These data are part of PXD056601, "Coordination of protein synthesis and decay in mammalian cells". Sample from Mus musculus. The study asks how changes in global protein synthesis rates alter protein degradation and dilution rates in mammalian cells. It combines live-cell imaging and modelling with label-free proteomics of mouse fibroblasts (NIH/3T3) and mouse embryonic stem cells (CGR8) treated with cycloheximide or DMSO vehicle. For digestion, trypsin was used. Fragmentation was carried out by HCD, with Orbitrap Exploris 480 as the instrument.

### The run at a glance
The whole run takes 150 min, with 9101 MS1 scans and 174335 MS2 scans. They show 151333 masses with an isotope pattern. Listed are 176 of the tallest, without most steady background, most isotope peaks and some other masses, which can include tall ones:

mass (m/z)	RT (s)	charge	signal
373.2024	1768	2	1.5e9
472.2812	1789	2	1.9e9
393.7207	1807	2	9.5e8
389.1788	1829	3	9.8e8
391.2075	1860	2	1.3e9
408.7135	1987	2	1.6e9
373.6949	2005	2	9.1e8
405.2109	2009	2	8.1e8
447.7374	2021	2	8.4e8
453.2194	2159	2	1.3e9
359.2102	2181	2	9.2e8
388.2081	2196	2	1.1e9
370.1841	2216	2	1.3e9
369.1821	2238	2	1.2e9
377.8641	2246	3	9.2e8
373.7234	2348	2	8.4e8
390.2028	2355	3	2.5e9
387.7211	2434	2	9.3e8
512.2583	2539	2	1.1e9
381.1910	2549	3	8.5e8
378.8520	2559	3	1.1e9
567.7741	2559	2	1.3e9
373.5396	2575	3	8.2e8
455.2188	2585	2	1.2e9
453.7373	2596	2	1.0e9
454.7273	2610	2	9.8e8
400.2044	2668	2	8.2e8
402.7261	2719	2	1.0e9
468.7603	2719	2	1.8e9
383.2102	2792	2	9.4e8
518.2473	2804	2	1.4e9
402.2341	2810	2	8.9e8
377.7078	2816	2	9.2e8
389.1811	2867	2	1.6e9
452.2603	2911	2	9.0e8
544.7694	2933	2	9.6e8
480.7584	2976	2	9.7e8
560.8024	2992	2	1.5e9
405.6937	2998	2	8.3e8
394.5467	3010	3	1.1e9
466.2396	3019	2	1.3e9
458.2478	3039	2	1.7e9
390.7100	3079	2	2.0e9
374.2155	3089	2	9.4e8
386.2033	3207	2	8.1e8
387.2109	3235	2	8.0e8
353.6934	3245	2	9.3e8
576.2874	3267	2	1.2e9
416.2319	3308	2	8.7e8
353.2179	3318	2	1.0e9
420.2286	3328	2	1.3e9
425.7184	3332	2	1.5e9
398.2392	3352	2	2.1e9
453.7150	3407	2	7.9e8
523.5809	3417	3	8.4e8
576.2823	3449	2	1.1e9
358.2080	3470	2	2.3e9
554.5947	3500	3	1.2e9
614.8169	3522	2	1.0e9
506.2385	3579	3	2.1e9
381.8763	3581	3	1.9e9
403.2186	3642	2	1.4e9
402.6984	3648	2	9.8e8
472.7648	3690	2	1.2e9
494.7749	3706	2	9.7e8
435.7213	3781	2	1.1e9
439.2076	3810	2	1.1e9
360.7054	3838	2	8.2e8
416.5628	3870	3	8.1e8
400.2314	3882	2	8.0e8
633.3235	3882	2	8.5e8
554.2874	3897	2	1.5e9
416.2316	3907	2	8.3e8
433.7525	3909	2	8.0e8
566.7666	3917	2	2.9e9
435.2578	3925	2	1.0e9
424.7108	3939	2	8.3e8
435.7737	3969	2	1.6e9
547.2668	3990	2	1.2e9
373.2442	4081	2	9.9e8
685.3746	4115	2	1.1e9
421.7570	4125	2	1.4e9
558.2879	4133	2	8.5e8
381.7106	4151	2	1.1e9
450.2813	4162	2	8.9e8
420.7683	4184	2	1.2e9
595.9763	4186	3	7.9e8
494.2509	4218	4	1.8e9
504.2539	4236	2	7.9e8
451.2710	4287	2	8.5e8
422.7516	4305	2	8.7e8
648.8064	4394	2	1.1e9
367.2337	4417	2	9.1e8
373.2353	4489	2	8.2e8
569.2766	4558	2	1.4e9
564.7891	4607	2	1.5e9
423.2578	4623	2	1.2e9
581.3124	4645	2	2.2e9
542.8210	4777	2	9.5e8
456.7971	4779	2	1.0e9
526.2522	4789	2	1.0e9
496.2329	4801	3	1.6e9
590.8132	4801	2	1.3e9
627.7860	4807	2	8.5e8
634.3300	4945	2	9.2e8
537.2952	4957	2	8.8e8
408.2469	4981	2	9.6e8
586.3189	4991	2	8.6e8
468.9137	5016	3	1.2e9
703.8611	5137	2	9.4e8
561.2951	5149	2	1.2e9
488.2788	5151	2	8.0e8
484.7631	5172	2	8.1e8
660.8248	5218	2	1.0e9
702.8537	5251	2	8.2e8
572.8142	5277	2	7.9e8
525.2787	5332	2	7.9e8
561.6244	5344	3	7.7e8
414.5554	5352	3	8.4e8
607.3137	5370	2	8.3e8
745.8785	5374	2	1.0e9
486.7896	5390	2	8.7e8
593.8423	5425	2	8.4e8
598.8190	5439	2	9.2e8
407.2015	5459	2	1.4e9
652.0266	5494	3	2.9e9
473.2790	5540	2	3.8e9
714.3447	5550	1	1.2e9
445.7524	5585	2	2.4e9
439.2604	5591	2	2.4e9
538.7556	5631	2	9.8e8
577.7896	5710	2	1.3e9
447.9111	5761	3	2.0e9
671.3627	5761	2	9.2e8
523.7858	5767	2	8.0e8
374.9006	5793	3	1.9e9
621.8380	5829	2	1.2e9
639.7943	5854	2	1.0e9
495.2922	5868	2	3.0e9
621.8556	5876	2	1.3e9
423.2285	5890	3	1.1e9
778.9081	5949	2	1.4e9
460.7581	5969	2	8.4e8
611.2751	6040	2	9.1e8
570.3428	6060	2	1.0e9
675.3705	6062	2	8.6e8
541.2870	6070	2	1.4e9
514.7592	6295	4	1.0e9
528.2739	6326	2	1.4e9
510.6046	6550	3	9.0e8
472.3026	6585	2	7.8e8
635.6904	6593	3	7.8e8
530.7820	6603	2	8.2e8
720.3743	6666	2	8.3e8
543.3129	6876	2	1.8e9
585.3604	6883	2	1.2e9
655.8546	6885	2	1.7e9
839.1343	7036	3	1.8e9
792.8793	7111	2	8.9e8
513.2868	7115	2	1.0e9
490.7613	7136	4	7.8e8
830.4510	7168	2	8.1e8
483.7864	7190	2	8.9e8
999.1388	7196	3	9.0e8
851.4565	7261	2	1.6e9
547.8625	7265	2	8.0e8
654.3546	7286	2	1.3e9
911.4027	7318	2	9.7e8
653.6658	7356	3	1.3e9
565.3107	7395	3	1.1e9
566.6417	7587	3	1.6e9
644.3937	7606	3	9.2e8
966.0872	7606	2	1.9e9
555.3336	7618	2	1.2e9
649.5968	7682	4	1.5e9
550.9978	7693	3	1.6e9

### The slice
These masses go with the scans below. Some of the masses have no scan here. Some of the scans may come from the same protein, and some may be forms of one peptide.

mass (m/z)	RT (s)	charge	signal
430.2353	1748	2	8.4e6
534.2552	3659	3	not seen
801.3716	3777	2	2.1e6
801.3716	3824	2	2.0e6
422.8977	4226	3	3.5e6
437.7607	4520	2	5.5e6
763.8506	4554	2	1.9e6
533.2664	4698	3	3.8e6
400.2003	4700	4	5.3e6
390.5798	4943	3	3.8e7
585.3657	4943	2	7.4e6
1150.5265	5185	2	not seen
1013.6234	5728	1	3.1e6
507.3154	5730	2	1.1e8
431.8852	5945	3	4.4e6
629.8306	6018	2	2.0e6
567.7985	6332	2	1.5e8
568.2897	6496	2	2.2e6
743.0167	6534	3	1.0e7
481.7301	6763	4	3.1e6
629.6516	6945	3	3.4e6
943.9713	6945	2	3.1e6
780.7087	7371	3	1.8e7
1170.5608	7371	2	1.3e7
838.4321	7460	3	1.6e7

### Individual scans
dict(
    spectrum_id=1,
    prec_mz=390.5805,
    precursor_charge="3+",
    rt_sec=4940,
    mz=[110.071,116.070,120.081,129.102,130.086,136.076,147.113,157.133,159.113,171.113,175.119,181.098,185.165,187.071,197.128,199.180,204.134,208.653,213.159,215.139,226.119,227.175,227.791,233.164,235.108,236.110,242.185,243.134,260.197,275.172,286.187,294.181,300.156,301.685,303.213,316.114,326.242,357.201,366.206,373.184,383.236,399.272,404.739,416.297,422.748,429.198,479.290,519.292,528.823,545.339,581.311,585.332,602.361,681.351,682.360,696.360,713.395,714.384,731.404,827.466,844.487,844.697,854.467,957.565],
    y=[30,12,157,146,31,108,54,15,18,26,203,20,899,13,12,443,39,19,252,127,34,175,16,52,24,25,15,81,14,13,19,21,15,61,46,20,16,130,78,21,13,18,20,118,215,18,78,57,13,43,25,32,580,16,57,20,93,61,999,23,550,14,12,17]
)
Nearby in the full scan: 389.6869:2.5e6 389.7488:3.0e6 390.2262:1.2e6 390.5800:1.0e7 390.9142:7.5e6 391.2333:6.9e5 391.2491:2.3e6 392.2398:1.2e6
Fragment annotation: y1 +R (175.12); y2 +K (303.21); y3 +L (416.30); y3++ (208.65); y4 +E (545.34); y5 +G (602.36); y5++ (301.69); y6 +E (731.40); y6++ (366.21); y7 +L (844.49); y7++ (422.75); y8 +I (957.57); y8++ (479.29); y9++ +V (528.82); b2 +LV (213.16); b3 +I (326.24); y2-NH3 (286.19); y3-NH3 (399.27); y5-NH3 (585.33); y6-H2O (713.40); y6-NH3 (714.38); y6-H2O++ (357.20); y7-NH3 (827.47); a2 (185.17); internal-EG (187.07); internal-IL-CO (199.18); internal-LE-CO (215.14); internal-IL (227.18); internal-LK (242.19); internal-LE (243.13); internal-LEG (300.16); internal-EGE (316.11); internal-LEGE (429.20)
Peptide: LVILEGELKR
Est. probability: 0.99

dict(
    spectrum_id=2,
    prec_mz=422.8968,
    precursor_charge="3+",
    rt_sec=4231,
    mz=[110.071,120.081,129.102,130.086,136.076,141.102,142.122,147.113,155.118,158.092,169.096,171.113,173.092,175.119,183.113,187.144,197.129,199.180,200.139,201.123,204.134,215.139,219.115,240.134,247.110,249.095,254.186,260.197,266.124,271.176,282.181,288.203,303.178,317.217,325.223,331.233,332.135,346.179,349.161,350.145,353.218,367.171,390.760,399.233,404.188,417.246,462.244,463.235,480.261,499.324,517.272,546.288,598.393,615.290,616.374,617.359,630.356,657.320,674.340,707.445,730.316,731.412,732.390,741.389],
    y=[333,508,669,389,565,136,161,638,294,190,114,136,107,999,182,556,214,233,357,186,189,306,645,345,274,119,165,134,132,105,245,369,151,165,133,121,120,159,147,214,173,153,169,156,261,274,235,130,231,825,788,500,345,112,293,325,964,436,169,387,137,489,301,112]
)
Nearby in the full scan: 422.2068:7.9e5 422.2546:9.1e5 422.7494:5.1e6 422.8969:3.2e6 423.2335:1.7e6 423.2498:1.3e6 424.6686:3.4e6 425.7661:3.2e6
Fragment annotation: y1 +R (175.12); y2 +L (288.20); y3 +E (417.25); y4 +E (546.29); y5 +Q (674.34); b2 +QH (266.12); b3 +T (367.17); b4 +L (480.26); y1-NH3 (158.09); y2-NH3 (271.18); y3-H2O (399.23); y5-NH3 (657.32); b2-NH3 (249.10); b3-H2O (349.16); b3-NH3 (350.15); b4-H2O (462.24); b4-NH3 (463.24); immonium H (110.07)
Peptide: QHTLLQEELR
Est. probability: 0.99
Probable co-eluting peptide: M(+15.99)VVPAALK, 2+, precursor 422.75. Ions: y1 (147.11); b2 (247.11); y2 (260.20); y3 (331.23); b3 (346.18); y5 (499.32); y6 (598.39)

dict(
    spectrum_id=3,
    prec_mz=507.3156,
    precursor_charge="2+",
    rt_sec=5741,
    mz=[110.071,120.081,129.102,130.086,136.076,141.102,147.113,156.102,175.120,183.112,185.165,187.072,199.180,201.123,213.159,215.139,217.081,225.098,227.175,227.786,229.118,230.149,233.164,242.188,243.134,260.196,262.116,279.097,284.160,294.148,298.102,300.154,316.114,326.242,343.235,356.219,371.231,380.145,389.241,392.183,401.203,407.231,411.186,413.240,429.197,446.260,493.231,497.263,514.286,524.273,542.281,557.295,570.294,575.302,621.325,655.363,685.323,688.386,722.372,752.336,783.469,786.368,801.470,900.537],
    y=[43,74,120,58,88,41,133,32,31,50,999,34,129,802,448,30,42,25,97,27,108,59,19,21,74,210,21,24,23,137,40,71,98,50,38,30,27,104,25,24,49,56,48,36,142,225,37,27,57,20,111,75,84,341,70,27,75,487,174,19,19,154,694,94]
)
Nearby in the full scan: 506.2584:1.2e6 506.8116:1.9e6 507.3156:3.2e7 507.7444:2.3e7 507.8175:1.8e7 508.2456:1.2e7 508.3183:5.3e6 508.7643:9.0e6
Compared with scan 1, this peptide measures about 156.10 Da lighter. Shared peaks include scan 1's b2 and b3. Shifted by that mass: that scan's y2 to 147.11 (y1 here), y3 to 260.20 (y2 here), y4 to 389.24 (y3 here), y5 to 446.26 (y4 here), y6 to 575.30 (y5 here).
Fragment annotation: y1 +K (147.11); y2 +L (260.20); y3 +E (389.24); y4 +G (446.26); y5 +E (575.30); y6 +L (688.39); y7 +I (801.47); y8 +V (900.54); b2 +LV (213.16); b3 +I (326.24); y1-H2O (129.10); y1-NH3 (130.09); y2-H2O (242.19); y3-H2O (371.23); y5-H2O (557.30); a2 (185.17); internal-EG (187.07); internal-IL-CO (199.18); internal-LE-CO (215.14); internal-IL (227.18); internal-LE (243.13); internal-EGE-H2O (298.10); internal-LEG (300.15); internal-EGE (316.11); internal-ILE (356.22); internal-ILEG (413.24); internal-LEGE (429.20)
Peptide: LVILEGELK
Est. probability: 0.99

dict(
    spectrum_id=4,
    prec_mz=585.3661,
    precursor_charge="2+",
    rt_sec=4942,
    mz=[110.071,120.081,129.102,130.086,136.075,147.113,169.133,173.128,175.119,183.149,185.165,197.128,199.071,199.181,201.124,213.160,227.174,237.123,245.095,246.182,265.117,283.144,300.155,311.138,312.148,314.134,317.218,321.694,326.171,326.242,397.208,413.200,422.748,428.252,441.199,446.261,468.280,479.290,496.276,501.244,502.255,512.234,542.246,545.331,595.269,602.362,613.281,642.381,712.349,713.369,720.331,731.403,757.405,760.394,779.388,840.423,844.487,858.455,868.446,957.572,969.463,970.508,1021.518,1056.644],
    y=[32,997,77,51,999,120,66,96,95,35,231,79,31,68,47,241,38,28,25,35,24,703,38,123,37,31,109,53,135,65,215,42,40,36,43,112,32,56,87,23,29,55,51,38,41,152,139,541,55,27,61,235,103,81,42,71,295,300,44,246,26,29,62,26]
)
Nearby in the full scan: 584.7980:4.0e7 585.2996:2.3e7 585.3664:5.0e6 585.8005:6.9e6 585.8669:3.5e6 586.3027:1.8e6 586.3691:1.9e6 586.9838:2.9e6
The same neutral mass as scan 1, in a different charge state and at about the same time. Recurring here: scan 1's b3, y1, y5, y6, y7, y7++, y8 and y8++.
Fragment annotation: y1 +R (175.12); y5 (602.36); y6 +E (731.40); y7 +L (844.49); y7++ (422.75); y8 +I (957.57); y8++ (479.29); y9 +V (1056.64); b2 +LV (213.16); b3 +I (326.24); a2 (185.17); internal-LEG (300.16); internal-GELK (428.25)
Peptide: LVILEGELKR
Est. probability: 0.99
Probable co-eluting peptide: FYTDPVEAVK, 2+, precursor 584.80. Ions: y1 (147.11); y2 (246.18); b2 (311.14); y3 (317.22); y4 (446.26); y5 (545.33); y6 (642.38); y7 (757.41); y8 (858.46); y9 (1021.52)

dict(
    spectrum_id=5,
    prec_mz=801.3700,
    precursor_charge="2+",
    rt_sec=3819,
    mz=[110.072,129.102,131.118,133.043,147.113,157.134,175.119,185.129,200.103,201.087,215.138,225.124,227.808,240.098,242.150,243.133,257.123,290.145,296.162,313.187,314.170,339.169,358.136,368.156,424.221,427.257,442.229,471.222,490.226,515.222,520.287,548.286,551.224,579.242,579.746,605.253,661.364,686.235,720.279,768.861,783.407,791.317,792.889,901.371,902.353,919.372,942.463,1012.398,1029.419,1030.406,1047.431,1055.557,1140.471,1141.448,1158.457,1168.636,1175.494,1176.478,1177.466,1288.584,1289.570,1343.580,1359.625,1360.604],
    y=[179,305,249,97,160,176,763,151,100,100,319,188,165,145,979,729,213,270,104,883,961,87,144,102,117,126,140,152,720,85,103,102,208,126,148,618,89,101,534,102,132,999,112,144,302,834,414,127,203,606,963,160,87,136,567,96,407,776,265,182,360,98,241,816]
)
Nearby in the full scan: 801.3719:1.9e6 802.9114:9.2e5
Fragment annotation: y1 +R (175.12); y2 +D (290.15); y4 +AE (490.23); y5 +D (605.25); y6 +D (720.28); y7 +A (791.32); y8 +Q (919.37); y9 +Q (1047.43); y10 +Q(+0.98) (1176.48); y11 +L (1289.57); y12 +A (1360.60); b2 +IQ (242.15); b3 +A (313.19); y8-H2O (901.37); y8-NH3 (902.35); y9-H2O (1029.42); y9-NH3 (1030.41); y10-H2O (1158.46); y12-NH3 (1343.58); b2-NH3 (225.12); b3-NH3 (296.16); internal-AL-CO (157.13); internal-AL (185.13); internal-QA (200.10); internal-AE (201.09); internal-LQ(+0.98)-CO (215.14); internal-LQ(+0.98) (243.13); internal-QQ (257.12); internal-ALQ(+0.98) (314.17); internal-QALQ(+0.98) (442.23)
Peptide: IQALQ(+0.98)QQADDAEDR
Est. probability: 0.30
Could also be: IQ(+0.98)ALQQQADDAEDR - 0.20

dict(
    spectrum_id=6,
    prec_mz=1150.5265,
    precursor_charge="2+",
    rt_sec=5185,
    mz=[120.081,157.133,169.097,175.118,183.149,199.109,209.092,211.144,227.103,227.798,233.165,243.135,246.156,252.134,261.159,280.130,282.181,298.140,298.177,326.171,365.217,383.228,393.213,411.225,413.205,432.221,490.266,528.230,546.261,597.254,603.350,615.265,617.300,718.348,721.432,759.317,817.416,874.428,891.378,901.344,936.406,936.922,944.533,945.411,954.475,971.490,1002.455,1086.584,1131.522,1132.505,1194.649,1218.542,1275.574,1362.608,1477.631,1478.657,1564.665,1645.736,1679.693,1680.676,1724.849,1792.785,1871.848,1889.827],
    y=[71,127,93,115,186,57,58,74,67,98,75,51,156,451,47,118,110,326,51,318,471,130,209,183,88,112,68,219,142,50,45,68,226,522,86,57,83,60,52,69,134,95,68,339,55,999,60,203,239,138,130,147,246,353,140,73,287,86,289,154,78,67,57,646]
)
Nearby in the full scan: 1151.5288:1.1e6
Fragment annotation: y1 +R (175.12); y2 +A (246.16); y4 +GE (432.22); y5 +N (546.26); y6 +A (617.30); y7 +T (718.35); y8 +V (817.42); y10 +PG (971.49); y11 +C(+57.02) (1131.52); y12 +S (1218.54); y13 +G (1275.57); y14 +S (1362.61); y15 +D (1477.63); y16 +S (1564.67); y17 +D (1679.69); y18 +L (1792.79); y19 +P (1889.83); y19++ (945.41); b2 +EP (227.10); b3 +A (298.14); b4 +L (411.23); y19-H2O++ (936.41); b2-H2O (209.09); b3-H2O (280.13); b4-H2O (393.21); b5-H2O (490.27); b6-H2O (603.35); a2 (199.11); a4 (383.23); internal-PA (169.10); internal-LP-CO (183.15); internal-LP (211.14); internal-PAL (282.18); internal-PLD (326.17); internal-PLDS (413.21); internal-PLDSD (528.23); internal-PLDSDS (615.27)
Peptide: EPALPLDSDSGSC(+57.02)PGVTANGEAR
Est. probability: 0.99

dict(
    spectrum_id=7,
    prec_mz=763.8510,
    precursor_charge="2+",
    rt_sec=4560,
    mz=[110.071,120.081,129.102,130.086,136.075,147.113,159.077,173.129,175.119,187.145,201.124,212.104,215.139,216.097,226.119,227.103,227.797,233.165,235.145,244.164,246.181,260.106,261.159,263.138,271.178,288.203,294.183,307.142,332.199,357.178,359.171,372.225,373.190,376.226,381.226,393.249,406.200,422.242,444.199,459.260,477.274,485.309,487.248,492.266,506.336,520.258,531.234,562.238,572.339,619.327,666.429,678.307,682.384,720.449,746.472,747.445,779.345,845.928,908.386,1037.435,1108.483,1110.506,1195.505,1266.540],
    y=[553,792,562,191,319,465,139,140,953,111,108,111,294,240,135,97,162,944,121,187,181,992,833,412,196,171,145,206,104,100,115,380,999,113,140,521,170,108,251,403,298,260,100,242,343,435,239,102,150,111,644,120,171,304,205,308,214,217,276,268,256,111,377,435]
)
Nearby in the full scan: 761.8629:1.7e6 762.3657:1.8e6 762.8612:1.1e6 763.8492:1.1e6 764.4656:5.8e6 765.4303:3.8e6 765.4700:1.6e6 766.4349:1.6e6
Fragment annotation: y1 +K (147.11); y2 +C(+57.02) (307.14); y3 +H (444.20); y4 +S (531.23); y5 +F (678.31); y6 +T (779.35); y7 +E (908.39); y8 +E (1037.44); y9 +A (1108.48); y10 +S (1195.51); y11 +A (1266.54); b2 +LF (261.16); b3 +A (332.20); y1-H2O (129.10); y1-NH3 (130.09); a2 (233.17); immonium H (110.07); immonium F (120.08)
Peptide: LFASAEETFSHC(+57.02)K
Est. probability: 0.99

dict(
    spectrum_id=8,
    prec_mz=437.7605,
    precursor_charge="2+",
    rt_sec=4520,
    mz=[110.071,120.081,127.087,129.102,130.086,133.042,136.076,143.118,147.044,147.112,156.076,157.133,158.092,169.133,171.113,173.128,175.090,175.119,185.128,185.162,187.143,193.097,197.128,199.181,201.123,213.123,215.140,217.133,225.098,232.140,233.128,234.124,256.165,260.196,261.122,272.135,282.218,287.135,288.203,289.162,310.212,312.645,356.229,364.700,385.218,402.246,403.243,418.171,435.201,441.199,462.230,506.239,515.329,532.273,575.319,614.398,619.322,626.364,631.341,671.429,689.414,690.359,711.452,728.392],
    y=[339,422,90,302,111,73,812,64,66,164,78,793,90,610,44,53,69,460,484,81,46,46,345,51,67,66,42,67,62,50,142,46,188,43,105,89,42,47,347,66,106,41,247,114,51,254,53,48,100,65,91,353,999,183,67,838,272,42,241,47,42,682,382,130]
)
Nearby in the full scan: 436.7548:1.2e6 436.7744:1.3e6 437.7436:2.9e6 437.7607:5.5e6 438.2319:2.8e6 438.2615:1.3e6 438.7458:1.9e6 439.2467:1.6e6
Fragment annotation: y1 +R (175.12); y2 +N (289.16); y3 +I (402.25); y4 +L (515.33); y5 +V (614.40); y6 +P (711.45); y6++ (356.23); b2 +YP (261.12); y1-NH3 (158.09); y2-NH3 (272.14); y3-NH3 (385.22); a2 (233.13); internal-PVL (310.21); immonium Y (136.08)
Peptide: YPVLINR
Est. probability: 0.99

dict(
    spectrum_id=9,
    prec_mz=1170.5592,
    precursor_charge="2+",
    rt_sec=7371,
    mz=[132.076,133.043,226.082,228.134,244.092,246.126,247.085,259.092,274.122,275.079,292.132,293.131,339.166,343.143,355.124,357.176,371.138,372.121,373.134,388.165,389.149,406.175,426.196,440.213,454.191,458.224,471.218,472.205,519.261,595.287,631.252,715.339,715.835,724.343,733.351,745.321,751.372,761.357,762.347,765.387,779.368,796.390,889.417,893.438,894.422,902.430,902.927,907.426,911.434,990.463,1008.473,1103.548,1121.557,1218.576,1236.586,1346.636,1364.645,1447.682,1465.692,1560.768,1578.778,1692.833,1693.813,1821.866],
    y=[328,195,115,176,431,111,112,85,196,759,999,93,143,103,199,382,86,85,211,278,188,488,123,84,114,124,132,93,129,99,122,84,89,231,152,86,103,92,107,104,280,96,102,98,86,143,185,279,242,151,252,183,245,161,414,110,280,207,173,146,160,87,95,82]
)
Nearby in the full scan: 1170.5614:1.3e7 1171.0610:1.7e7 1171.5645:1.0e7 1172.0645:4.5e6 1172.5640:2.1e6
Fragment annotation: y2 +C(+57.02)I (292.13); y3 +N (406.18); y4 +L (519.26); y6 +NE (762.35); b2 +EE (259.09); b3 +N (373.13); b4 +V (472.21); b7 +GLH (779.37); b8 +Q (907.43); b9 +T (1008.47); b10 +L (1121.56); b11 +D (1236.59); b12 +Q (1364.65); b13 +T (1465.69); b13++ (733.35); b14 +L (1578.78); b15 +N (1692.83); b16 +E (1821.87); b16++ (911.43); y2-H2O (274.12); y3-H2O (388.17); y3-NH3 (389.15); y6-NH3 (745.32); b3-H2O (355.12); b4-H2O (454.19); b7-H2O (761.36); b8-H2O (889.42); b9-H2O (990.46); b10-H2O (1103.55); b11-H2O (1218.58); b12-H2O (1346.64); b13-H2O (1447.68); b13-H2O++ (724.34); b14-H2O (1560.77); b16-H2O++ (902.43); b16-NH3++ (902.93); a7 (751.37); internal-EN-H2O (226.08); internal-LN (228.13); internal-EN (244.09); internal-NC(+57.02)-CO (247.09); internal-NC(+57.02) (275.08); internal-LDQ (357.18); internal-QTLD (458.22); internal-NELN (471.22); immonium C(cam) (133.04)
Peptide: EENVGLHQTLDQTLNELNC(+57.02)I
Est. probability: 0.99

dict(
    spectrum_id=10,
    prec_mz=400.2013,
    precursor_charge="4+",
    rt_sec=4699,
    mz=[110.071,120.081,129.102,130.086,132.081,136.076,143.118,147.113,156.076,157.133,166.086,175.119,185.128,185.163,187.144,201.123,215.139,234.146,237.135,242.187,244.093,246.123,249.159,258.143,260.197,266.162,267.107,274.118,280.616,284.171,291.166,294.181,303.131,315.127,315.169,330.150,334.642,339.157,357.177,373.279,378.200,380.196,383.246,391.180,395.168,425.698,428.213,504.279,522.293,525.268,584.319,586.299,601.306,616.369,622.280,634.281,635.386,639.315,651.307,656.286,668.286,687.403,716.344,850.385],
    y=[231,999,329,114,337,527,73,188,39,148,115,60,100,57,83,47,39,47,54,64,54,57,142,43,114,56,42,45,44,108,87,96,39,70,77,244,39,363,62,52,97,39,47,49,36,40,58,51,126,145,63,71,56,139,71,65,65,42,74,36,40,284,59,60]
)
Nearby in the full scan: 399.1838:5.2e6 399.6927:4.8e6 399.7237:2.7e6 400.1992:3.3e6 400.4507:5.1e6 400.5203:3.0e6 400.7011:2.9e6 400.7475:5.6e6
Fragment annotation: y1 +K (147.11); y2 +H (284.17); y3 +V (383.25); y5 +SM (601.31); y6 +D (716.34); b3 +LEH (380.20); y1-H2O (129.10); y1-NH3 (130.09); y2-H2O (266.16); a2 (215.14); internal-EHQ (395.17); immonium H (110.07); immonium F (120.08)
Peptide: LEHQFNIDSMVHK
Est. probability: 0.99

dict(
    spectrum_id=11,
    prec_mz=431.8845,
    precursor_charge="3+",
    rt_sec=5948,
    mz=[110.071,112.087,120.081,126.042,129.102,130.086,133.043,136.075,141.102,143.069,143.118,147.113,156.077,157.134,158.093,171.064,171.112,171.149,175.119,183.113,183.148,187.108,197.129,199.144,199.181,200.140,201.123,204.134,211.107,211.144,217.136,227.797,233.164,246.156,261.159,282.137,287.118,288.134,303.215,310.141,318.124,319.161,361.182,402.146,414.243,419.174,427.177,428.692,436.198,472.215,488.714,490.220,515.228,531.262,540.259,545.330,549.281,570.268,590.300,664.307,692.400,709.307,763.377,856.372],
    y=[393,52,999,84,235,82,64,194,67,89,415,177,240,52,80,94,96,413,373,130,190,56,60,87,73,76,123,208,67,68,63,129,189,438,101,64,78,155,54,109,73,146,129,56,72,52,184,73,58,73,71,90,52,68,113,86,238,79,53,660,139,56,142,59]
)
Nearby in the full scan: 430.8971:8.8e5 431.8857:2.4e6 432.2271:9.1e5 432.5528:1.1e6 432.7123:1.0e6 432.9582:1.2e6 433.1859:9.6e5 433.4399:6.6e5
Fragment annotation: y1 +H (156.08); y2 +M (287.12); y3 +D (402.15); y4 +L (515.23); y6 +GH (709.31); y7 +F (856.37); y7++ (428.69); b2-NH3 (211.11); a2 (200.14); immonium H (110.07); immonium F (120.08)
Peptide: INPLFGHLDMH
Est. probability: 0.85

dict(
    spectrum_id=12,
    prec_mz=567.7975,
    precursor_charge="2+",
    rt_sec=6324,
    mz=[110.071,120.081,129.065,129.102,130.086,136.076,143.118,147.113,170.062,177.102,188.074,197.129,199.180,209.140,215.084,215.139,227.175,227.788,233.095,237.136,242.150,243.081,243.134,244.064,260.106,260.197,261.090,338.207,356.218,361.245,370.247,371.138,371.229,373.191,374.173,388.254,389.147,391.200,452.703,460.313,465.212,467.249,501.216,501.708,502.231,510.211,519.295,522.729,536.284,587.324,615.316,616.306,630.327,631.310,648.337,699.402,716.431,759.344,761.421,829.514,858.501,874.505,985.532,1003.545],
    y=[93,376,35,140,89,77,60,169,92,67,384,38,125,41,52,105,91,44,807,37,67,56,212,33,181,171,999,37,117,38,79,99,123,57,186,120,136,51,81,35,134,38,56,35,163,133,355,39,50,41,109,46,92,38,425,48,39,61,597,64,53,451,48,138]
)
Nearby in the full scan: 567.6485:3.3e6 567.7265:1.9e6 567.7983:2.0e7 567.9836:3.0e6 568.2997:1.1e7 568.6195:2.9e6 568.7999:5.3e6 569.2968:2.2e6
Fragment annotation: y1 +K (147.11); y2 +L (260.20); y3 +Q (388.25); y4 +M (519.30); y5 +E (648.34); y6 +L (761.42); y7 +I (874.51); y8 +E (1003.55); b2 +ME (261.09); b3 +I (374.17); y1-H2O (129.10); y1-NH3 (130.09); y3-NH3 (371.23); y5-H2O (630.33); y5-NH3 (631.31); y8-H2O (985.53); b2-H2O (243.08); a2 (233.10); internal-IL-CO (199.18); internal-EI-CO (215.14); internal-IL (227.18); internal-QL (242.15); internal-EI (243.13); internal-MQ (260.11); internal-EIL-H2O (338.21); internal-EIL (356.22); internal-EMQ-H2O (371.14); internal-MQL (373.19); internal-EMQ (389.15); internal-LEMQ (502.23)
Peptide: MEILEMQLK
Est. probability: 0.99
Probable co-eluting peptide: GPSGQGQFLIQQVTLK, 3+, precursor 567.65. Ions: y3 (361.25); y4 (460.31); y6 (716.43); b8 (759.34); y7 (829.51)

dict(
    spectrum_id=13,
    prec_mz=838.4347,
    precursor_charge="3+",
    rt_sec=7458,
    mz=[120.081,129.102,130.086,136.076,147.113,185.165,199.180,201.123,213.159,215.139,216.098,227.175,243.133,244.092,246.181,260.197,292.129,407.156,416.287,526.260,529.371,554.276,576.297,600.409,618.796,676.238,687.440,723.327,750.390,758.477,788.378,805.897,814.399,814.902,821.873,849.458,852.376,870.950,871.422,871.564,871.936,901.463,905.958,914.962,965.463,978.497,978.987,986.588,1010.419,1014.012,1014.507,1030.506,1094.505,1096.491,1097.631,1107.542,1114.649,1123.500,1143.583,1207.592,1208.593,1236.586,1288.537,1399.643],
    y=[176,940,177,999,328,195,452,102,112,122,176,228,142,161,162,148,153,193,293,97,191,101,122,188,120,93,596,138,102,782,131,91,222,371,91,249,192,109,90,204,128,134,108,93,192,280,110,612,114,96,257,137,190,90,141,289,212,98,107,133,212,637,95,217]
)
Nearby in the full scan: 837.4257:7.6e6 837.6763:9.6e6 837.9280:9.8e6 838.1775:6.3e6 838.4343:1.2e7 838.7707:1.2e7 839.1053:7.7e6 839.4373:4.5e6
Fragment annotation: y1 +K (147.11); y2 +V (246.18); y4 +GL (416.29); y5 +L (529.37); y6 +A (600.41); y7 +S (687.44); y8 +A (758.48); y9 +L (871.56); y10 +D (986.59); y11 +Q (1114.65); b2 +IL (227.18); b7 (750.39); b8 +V (849.46); b9 +E (978.50); b10 +E (1107.54); b10++ (554.28); b11 +E (1236.59); b11++ (618.80); b12 +Y (1399.64); b14++ +QD (821.87); y1-H2O (129.10); y1-NH3 (130.09); y19-H2O++ (1014.01); y19-NH3++ (1014.51); a2 (199.18); a11 (1208.59); internal-QD-CO (216.10); internal-QD (244.09); internal-YQ (292.13); internal-YQD (407.16); immonium Y (136.08)
Peptide: ILQNSHGVEEEYQDLASALGLVK
Est. probability: 0.99
Probable co-eluting peptide: IVKPNGEKPDEFESGISQALLELEM(+15.99)NSDLK, 4+, precursor 837.42. Ions: b2 (213.16); y2 (260.20); y5 (576.30); y7 (852.38); y8 (965.46); y9 (1094.51); y10 (1207.59)

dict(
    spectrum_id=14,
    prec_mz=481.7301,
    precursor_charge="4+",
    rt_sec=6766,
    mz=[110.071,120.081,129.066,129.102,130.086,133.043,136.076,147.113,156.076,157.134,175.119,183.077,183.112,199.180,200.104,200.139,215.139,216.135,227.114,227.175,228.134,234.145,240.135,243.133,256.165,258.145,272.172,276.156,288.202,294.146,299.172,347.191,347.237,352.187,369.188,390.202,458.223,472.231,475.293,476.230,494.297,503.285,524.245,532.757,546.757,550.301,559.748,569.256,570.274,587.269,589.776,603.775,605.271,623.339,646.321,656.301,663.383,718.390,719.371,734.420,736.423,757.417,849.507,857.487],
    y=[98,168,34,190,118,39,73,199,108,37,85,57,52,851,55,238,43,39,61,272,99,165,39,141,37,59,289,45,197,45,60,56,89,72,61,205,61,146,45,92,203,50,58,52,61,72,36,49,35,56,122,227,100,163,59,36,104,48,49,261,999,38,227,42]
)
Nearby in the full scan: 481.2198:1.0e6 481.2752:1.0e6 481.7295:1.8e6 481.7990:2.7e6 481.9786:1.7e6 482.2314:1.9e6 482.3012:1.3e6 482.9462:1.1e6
Fragment annotation: y1 +K (147.11); y2 +E (276.16); y3 +A (347.19); y4 +E (476.23); b2 +AQ (200.10); y1-H2O (129.10); y1-NH3 (130.09); y2-H2O (258.15); y4-H2O (458.22); b2-NH3 (183.08)
Peptide: AQEQLATALQNLEEAEK and a calcium ion in place of two protons (+37.947 Da), position not fixed by the fragments
Est. probability: 0.40

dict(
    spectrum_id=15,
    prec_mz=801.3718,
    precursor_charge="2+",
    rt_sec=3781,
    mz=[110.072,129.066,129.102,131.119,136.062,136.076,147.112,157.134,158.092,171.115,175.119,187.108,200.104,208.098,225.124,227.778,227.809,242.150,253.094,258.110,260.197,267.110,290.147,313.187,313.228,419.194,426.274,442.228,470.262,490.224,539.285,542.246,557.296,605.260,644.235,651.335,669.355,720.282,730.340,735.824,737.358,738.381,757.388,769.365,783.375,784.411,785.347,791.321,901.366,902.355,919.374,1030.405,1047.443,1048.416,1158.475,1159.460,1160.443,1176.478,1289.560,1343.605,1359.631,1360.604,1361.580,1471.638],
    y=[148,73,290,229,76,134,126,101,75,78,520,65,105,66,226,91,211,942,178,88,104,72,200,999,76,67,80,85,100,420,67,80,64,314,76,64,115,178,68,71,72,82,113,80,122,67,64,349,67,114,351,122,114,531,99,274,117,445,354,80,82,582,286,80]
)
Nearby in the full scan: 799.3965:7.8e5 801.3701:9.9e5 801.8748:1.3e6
Fragment annotation: y1 +R (175.12); y2 +D (290.15); y3 +E (419.19); y4 +A (490.22); y5 +D (605.26); y6 +D (720.28); y7 +A (791.32); y8 +Q (919.37); y9 +Q(+0.98) (1048.42); y10 +Q (1176.48); y11 +L (1289.56); y12 +A (1360.60); b2 +IQ (242.15); b3 +A (313.19); b4 +L (426.27); y1-NH3 (158.09); y8-H2O (901.37); y8-NH3 (902.36); y9-H2O (1030.41); y10-H2O (1158.48); y10-NH3 (1159.46); y13-NH3 (1471.64); y13-H2O++ (735.82); b2-NH3 (225.12); internal-QA (200.10); internal-QQ(+0.98) (258.11); internal-ALQQ(+0.98) (442.23)
Peptide: IQALQQ(+0.98)QADDAEDR
Est. probability: 0.95
Could also be: IQALQ(+0.98)QQADDAEDR - 0.05

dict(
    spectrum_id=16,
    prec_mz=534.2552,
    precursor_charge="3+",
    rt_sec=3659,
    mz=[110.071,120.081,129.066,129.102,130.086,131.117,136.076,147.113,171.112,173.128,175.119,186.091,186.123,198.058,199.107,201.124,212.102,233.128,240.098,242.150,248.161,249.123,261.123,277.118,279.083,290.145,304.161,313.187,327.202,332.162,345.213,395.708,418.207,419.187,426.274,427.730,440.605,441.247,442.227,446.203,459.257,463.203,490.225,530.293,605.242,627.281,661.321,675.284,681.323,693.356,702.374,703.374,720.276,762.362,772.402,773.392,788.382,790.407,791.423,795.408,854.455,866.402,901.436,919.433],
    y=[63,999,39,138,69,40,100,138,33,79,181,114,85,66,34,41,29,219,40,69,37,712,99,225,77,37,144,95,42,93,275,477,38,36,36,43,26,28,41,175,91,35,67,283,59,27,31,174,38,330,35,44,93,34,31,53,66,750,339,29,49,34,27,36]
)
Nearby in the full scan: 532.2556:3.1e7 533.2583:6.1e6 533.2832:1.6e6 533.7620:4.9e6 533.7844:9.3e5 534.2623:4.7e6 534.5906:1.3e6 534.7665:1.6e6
Against scan 15, the neutral mass is about 0.99 Da lighter. Shared peaks include that scan's b2, b3, b4, y1, y2, y3, y4 and y6.
Fragment annotation: y1 +R (175.12); y2 +D (290.15); y3 +E (419.19); y4 +A (490.23); y6 +DD (720.28); b2 +IQ (242.15); b3 +A (313.19); b4 +L (426.27)
Peptide: IQALQQQADDAEDR
Est. probability: 0.90

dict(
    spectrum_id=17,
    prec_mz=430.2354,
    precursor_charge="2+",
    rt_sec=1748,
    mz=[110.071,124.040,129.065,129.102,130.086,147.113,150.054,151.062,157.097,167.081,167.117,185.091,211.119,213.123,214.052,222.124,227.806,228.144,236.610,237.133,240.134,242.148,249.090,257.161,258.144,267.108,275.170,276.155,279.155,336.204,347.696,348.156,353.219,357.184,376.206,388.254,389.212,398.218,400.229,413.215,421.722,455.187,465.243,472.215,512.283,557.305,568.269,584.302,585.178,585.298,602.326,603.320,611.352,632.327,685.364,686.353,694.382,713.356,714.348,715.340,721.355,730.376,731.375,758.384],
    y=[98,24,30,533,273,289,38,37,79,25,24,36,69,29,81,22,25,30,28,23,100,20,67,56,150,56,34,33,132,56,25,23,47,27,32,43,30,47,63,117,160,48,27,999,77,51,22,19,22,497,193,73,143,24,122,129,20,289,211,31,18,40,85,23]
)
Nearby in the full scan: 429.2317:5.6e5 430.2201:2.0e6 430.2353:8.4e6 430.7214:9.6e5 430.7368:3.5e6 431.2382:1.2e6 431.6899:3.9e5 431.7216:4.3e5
Fragment annotation: y1 +K (147.11); y2 +Q (275.17); y3 +L (388.25); y5 +ED (632.33); b2 +AR (228.14); b3 +E (357.18); b4 +D (472.22); b4++ (236.61); b5 +L (585.30); b6 +Q (713.36); y1-H2O (129.10); y1-NH3 (130.09); y2-H2O (257.16); y2-NH3 (258.14); b2-NH3 (211.12); b4-NH3 (455.19); b5-NH3 (568.27); a5 (557.31); a6 (685.36); p-NH3++ (421.72); internal-LQ (242.15)
Peptide: AREDLQK
Est. probability: 0.98
Probable co-eluting peptide: TM(+15.99)VVHEK, 2+, precursor 430.22. Ions: b2 (249.09); y2 (276.16); b3 (348.16); y3 (413.22); y4 (512.28); y5 (611.35); y6 (758.38)

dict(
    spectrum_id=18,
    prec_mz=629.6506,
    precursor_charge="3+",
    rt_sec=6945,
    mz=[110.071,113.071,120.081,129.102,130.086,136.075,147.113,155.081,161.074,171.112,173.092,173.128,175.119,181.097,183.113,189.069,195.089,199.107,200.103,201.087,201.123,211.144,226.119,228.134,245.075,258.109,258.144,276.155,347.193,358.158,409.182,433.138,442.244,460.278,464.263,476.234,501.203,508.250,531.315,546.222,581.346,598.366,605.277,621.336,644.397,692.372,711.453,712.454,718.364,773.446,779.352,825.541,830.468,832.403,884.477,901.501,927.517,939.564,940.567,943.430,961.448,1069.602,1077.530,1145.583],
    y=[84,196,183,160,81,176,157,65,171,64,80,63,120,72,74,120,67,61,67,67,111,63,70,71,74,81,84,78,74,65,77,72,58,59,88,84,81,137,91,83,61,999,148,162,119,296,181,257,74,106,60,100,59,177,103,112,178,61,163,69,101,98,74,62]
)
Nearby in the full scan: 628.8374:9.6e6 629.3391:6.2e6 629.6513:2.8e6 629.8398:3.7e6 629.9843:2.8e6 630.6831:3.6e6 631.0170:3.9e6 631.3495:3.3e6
Fragment annotation: y1 +K (147.11); y2 +E (276.16); y3 +A (347.19); y4 +E (476.23); y5 +E (605.28); y6 +L (718.36); y7 +N (832.40); y8 +Q(+0.98) (961.45); b2 +AQ (200.10); y1-H2O (129.10); y1-NH3 (130.09); y2-H2O (258.14); y8-H2O (943.43)
Peptide: AQEQLATALQ(+0.98)NLEEAEK
Est. probability: 0.85

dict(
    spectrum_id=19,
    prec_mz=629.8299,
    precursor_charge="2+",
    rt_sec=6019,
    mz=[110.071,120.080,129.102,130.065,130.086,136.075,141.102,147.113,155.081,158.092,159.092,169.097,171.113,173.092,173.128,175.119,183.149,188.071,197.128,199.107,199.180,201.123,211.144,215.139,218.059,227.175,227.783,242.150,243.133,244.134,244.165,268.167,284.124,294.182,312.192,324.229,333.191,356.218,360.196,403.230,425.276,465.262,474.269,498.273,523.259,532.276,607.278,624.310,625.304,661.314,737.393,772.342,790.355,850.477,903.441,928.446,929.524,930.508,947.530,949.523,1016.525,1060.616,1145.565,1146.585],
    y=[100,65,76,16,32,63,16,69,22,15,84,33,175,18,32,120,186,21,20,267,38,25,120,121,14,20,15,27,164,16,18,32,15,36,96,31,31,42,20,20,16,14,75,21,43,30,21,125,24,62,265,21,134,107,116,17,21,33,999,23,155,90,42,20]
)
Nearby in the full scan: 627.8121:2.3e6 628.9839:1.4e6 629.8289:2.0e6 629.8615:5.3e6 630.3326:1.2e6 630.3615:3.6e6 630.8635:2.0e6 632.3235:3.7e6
Fragment annotation: y1 +R (175.12); y3 +LD (403.23); y4 +E (532.28); y5 +E (661.31); y6 +E (790.36); y7 +L (903.44); y8 +L (1016.53); y9 +Q(+0.98) (1145.57); b2 +IQ(+0.98) (243.13); b3 +L (356.22); y1-NH3 (158.09); y6-H2O (772.34); a2 (215.14)
Peptide: IQ(+0.98)LLEEELDR
Est. probability: 0.99

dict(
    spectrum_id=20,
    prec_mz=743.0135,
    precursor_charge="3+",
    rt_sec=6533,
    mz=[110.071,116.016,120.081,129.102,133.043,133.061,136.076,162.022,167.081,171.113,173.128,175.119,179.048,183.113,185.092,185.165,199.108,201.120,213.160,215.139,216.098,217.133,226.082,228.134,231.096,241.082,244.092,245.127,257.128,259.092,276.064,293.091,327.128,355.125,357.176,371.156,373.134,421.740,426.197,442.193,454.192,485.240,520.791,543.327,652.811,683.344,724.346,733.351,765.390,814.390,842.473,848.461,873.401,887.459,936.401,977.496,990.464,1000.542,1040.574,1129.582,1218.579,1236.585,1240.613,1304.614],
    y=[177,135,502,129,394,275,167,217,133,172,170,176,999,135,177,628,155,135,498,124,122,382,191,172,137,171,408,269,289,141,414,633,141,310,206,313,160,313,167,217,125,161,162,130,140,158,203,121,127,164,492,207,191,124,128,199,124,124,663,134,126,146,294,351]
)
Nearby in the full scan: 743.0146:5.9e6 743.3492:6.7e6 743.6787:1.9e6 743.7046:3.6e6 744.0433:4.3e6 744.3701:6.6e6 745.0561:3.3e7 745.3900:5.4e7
Against scan 9, the neutral mass is about 113.09 Da lighter. The peaks in common include that scan's b2, b3, b11 and b13++. Shifted by that mass: that scan's y2 to 179.05 (y1 here), y3 to 293.09 (y2 here).
Fragment annotation: y1 +C(+57.02) (179.05); y2 +N (293.09); b2 +EE (259.09); b3 +N (373.13); b11 (1236.59); b13++ +QT (733.35); y2-NH3 (276.06); b2-H2O (241.08); b3-H2O (355.13); b4-H2O (454.19); b9-H2O (990.46); b11-H2O (1218.58); b13-H2O++ (724.35); a2 (231.10); internal-LDQ (357.18); immonium H (110.07); immonium C(cam) (133.04)
Peptide: EENVGLHQTLDQTLNELNC(+57.02)
Est. probability: 0.90

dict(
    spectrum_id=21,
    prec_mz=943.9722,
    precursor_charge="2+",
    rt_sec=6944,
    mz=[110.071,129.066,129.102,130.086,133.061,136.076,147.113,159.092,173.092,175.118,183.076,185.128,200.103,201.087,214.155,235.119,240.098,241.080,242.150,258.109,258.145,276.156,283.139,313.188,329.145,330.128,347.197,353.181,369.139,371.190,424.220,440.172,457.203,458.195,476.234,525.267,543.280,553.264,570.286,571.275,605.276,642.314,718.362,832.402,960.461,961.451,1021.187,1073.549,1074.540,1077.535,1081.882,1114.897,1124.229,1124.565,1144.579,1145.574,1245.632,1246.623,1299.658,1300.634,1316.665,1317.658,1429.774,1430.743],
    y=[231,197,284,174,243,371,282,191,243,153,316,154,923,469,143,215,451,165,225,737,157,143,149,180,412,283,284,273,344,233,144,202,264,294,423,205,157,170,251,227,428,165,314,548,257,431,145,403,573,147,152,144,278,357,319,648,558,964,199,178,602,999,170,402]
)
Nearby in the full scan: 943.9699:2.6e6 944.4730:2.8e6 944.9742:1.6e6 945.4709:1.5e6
Same neutral mass as scan 18, in a different charge state and at about the same time. Recurring here: scan 18's y1, y2, y3, y4, y5, y6, y7 and y8.
Fragment annotation: y1 +K (147.11); y2 +E (276.16); y3 +A (347.20); y4 +E (476.23); y5 +E (605.28); y6 +L (718.36); y7 +N (832.40); y8 +Q(+0.98) (961.45); y9 +L (1074.54); y10 +A (1145.57); y11 +T (1246.62); y12 +A (1317.66); y13 +L (1430.74); b2 +AQ (200.10); b3 +E (329.15); b4 +Q (457.20); b5 +L (570.29); y1-H2O (129.10); y1-NH3 (130.09); y2-H2O (258.15); y12-H2O (1299.66); y12-NH3 (1300.63); b2-NH3 (183.08); b4-NH3 (440.17); b5-NH3 (553.26); internal-AT (173.09); internal-LA (185.13); internal-EA (201.09); internal-QL-CO (214.16); internal-QE-H2O (240.10); internal-QL (242.15); internal-QE (258.11); internal-QLA (313.19); internal-EEA (330.13); internal-EQL-H2O (353.18); internal-EQL (371.19)
Peptide: AQEQLATALQ(+0.98)NLEEAEK
Est. probability: 0.80
Could also be: AQEQLATALQNLEEAEK selected as M+1 - 0.05

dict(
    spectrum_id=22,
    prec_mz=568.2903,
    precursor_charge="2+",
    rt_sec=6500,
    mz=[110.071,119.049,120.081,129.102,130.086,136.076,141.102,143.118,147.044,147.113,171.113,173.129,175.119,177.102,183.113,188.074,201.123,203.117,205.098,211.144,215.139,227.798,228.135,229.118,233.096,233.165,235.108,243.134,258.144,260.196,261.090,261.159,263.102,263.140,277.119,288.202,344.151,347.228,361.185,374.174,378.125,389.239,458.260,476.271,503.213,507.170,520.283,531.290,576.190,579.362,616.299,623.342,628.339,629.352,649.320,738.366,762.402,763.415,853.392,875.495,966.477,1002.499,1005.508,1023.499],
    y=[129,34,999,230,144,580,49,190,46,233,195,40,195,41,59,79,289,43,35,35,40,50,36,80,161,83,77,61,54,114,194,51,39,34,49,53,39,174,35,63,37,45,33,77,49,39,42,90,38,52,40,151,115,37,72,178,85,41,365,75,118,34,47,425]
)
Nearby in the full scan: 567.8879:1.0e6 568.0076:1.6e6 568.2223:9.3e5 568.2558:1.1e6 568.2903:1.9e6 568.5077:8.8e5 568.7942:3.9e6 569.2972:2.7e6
Compared with scan 12, this peptide measures about 0.99 Da heavier. Shared peaks include that scan's b2, b3, y1 and y2. Moved by the same mass: that scan's y3 to 389.24, y4 to 520.28, y5 to 649.32, y6 to 762.40, y7 to 875.50.
Fragment annotation: y1 +K (147.11); y2 +L (260.20); y3 +Q(+0.98) (389.24); y4 +M (520.28); y5 +E (649.32); y6 +L (762.40); y7 +I (875.50); b2 +ME (261.09); b3 +I (374.17); b5 +LE (616.30); y1-H2O (129.10); y1-NH3 (130.09); a2 (233.10)
Peptide: MEILEMQ(+0.98)LK
Est. probability: 0.99

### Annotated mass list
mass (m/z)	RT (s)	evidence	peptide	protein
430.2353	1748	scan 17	AREDLQK	Prmt3
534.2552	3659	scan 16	IQALQQQADDAEDR	Tpm4
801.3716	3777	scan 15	IQALQQ(+0.98)QADDAEDR (site uncertain)	Tpm4
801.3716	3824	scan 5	IQALQ(+0.98)QQADDAEDR (only a guess)	Tpm4, if the peptide is right
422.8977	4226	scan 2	QHTLLQEELR	Arhgef2
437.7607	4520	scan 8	YPVLINR	Arhgef2
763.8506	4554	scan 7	LFASAEETFSHC(+57.02)K	Prmt3
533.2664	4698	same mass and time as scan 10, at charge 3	LEHQFNIDSMVHK	Prmt3
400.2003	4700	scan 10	LEHQFNIDSMVHK	Prmt3
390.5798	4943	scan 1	LVILEGELKR	Tpm4
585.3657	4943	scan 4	LVILEGELKR	Tpm4
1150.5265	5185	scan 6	EPALPLDSDSGSC(+57.02)PGVTANGEAR	Arhgef2
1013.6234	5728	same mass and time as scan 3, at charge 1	LVILEGELK	Tpm4
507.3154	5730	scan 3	LVILEGELK	Tpm4
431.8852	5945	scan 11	INPLFGHLDMH	Bckdk
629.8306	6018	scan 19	IQ(+0.98)LLEEELDR	Tpm4
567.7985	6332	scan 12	MEILEMQLK	Tpm4
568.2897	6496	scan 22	MEILEMQ(+0.98)LK	Tpm4
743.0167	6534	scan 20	EENVGLHQTLDQTLNELNC(+57.02)	Tpm4
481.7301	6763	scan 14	AQEQLATALQNLEEAEK + a calcium ion in place of two protons (+37.947 Da) (site open) (only a guess)	Tpm4, if the peptide is right
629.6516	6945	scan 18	AQEQLATALQ(+0.98)NLEEAEK	Tpm4
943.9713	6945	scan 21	AQEQLATALQ(+0.98)NLEEAEK (modification uncertain)	Tpm4
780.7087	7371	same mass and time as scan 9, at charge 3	EENVGLHQTLDQTLNELNC(+57.02)I	Tpm4
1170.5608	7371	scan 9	EENVGLHQTLDQTLNELNC(+57.02)I	Tpm4
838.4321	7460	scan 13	ILQNSHGVEEEYQDLASALGLVK	Arhgef2

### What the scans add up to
- Scans 1, 3, 4, 9, 12, 15, 16, 18, 19, 20, 21 and 22: 8 peptides of Tropomyosin alpha-4 chain (Tpm4, Q6IRU2). These scans cover residues 14-27, 56-82, 105-113, 133-142 and 229-248 of its 248 residues. Scans 5 and 14 may belong here too.
- Scans 2, 6, 8 and 13: 4 peptides of Rho guanine nucleotide exchange factor 2 (Arhgef2, Q60875). These scans cover residues 395-424, 683-705 and 809-818 of its 985 residues.
- Scans 7, 10 and 17: 3 peptides of Protein arginine N-methyltransferase 3 (Prmt3, Q922H1). These scans cover residues 54-79 and 177-183 of its 528 residues.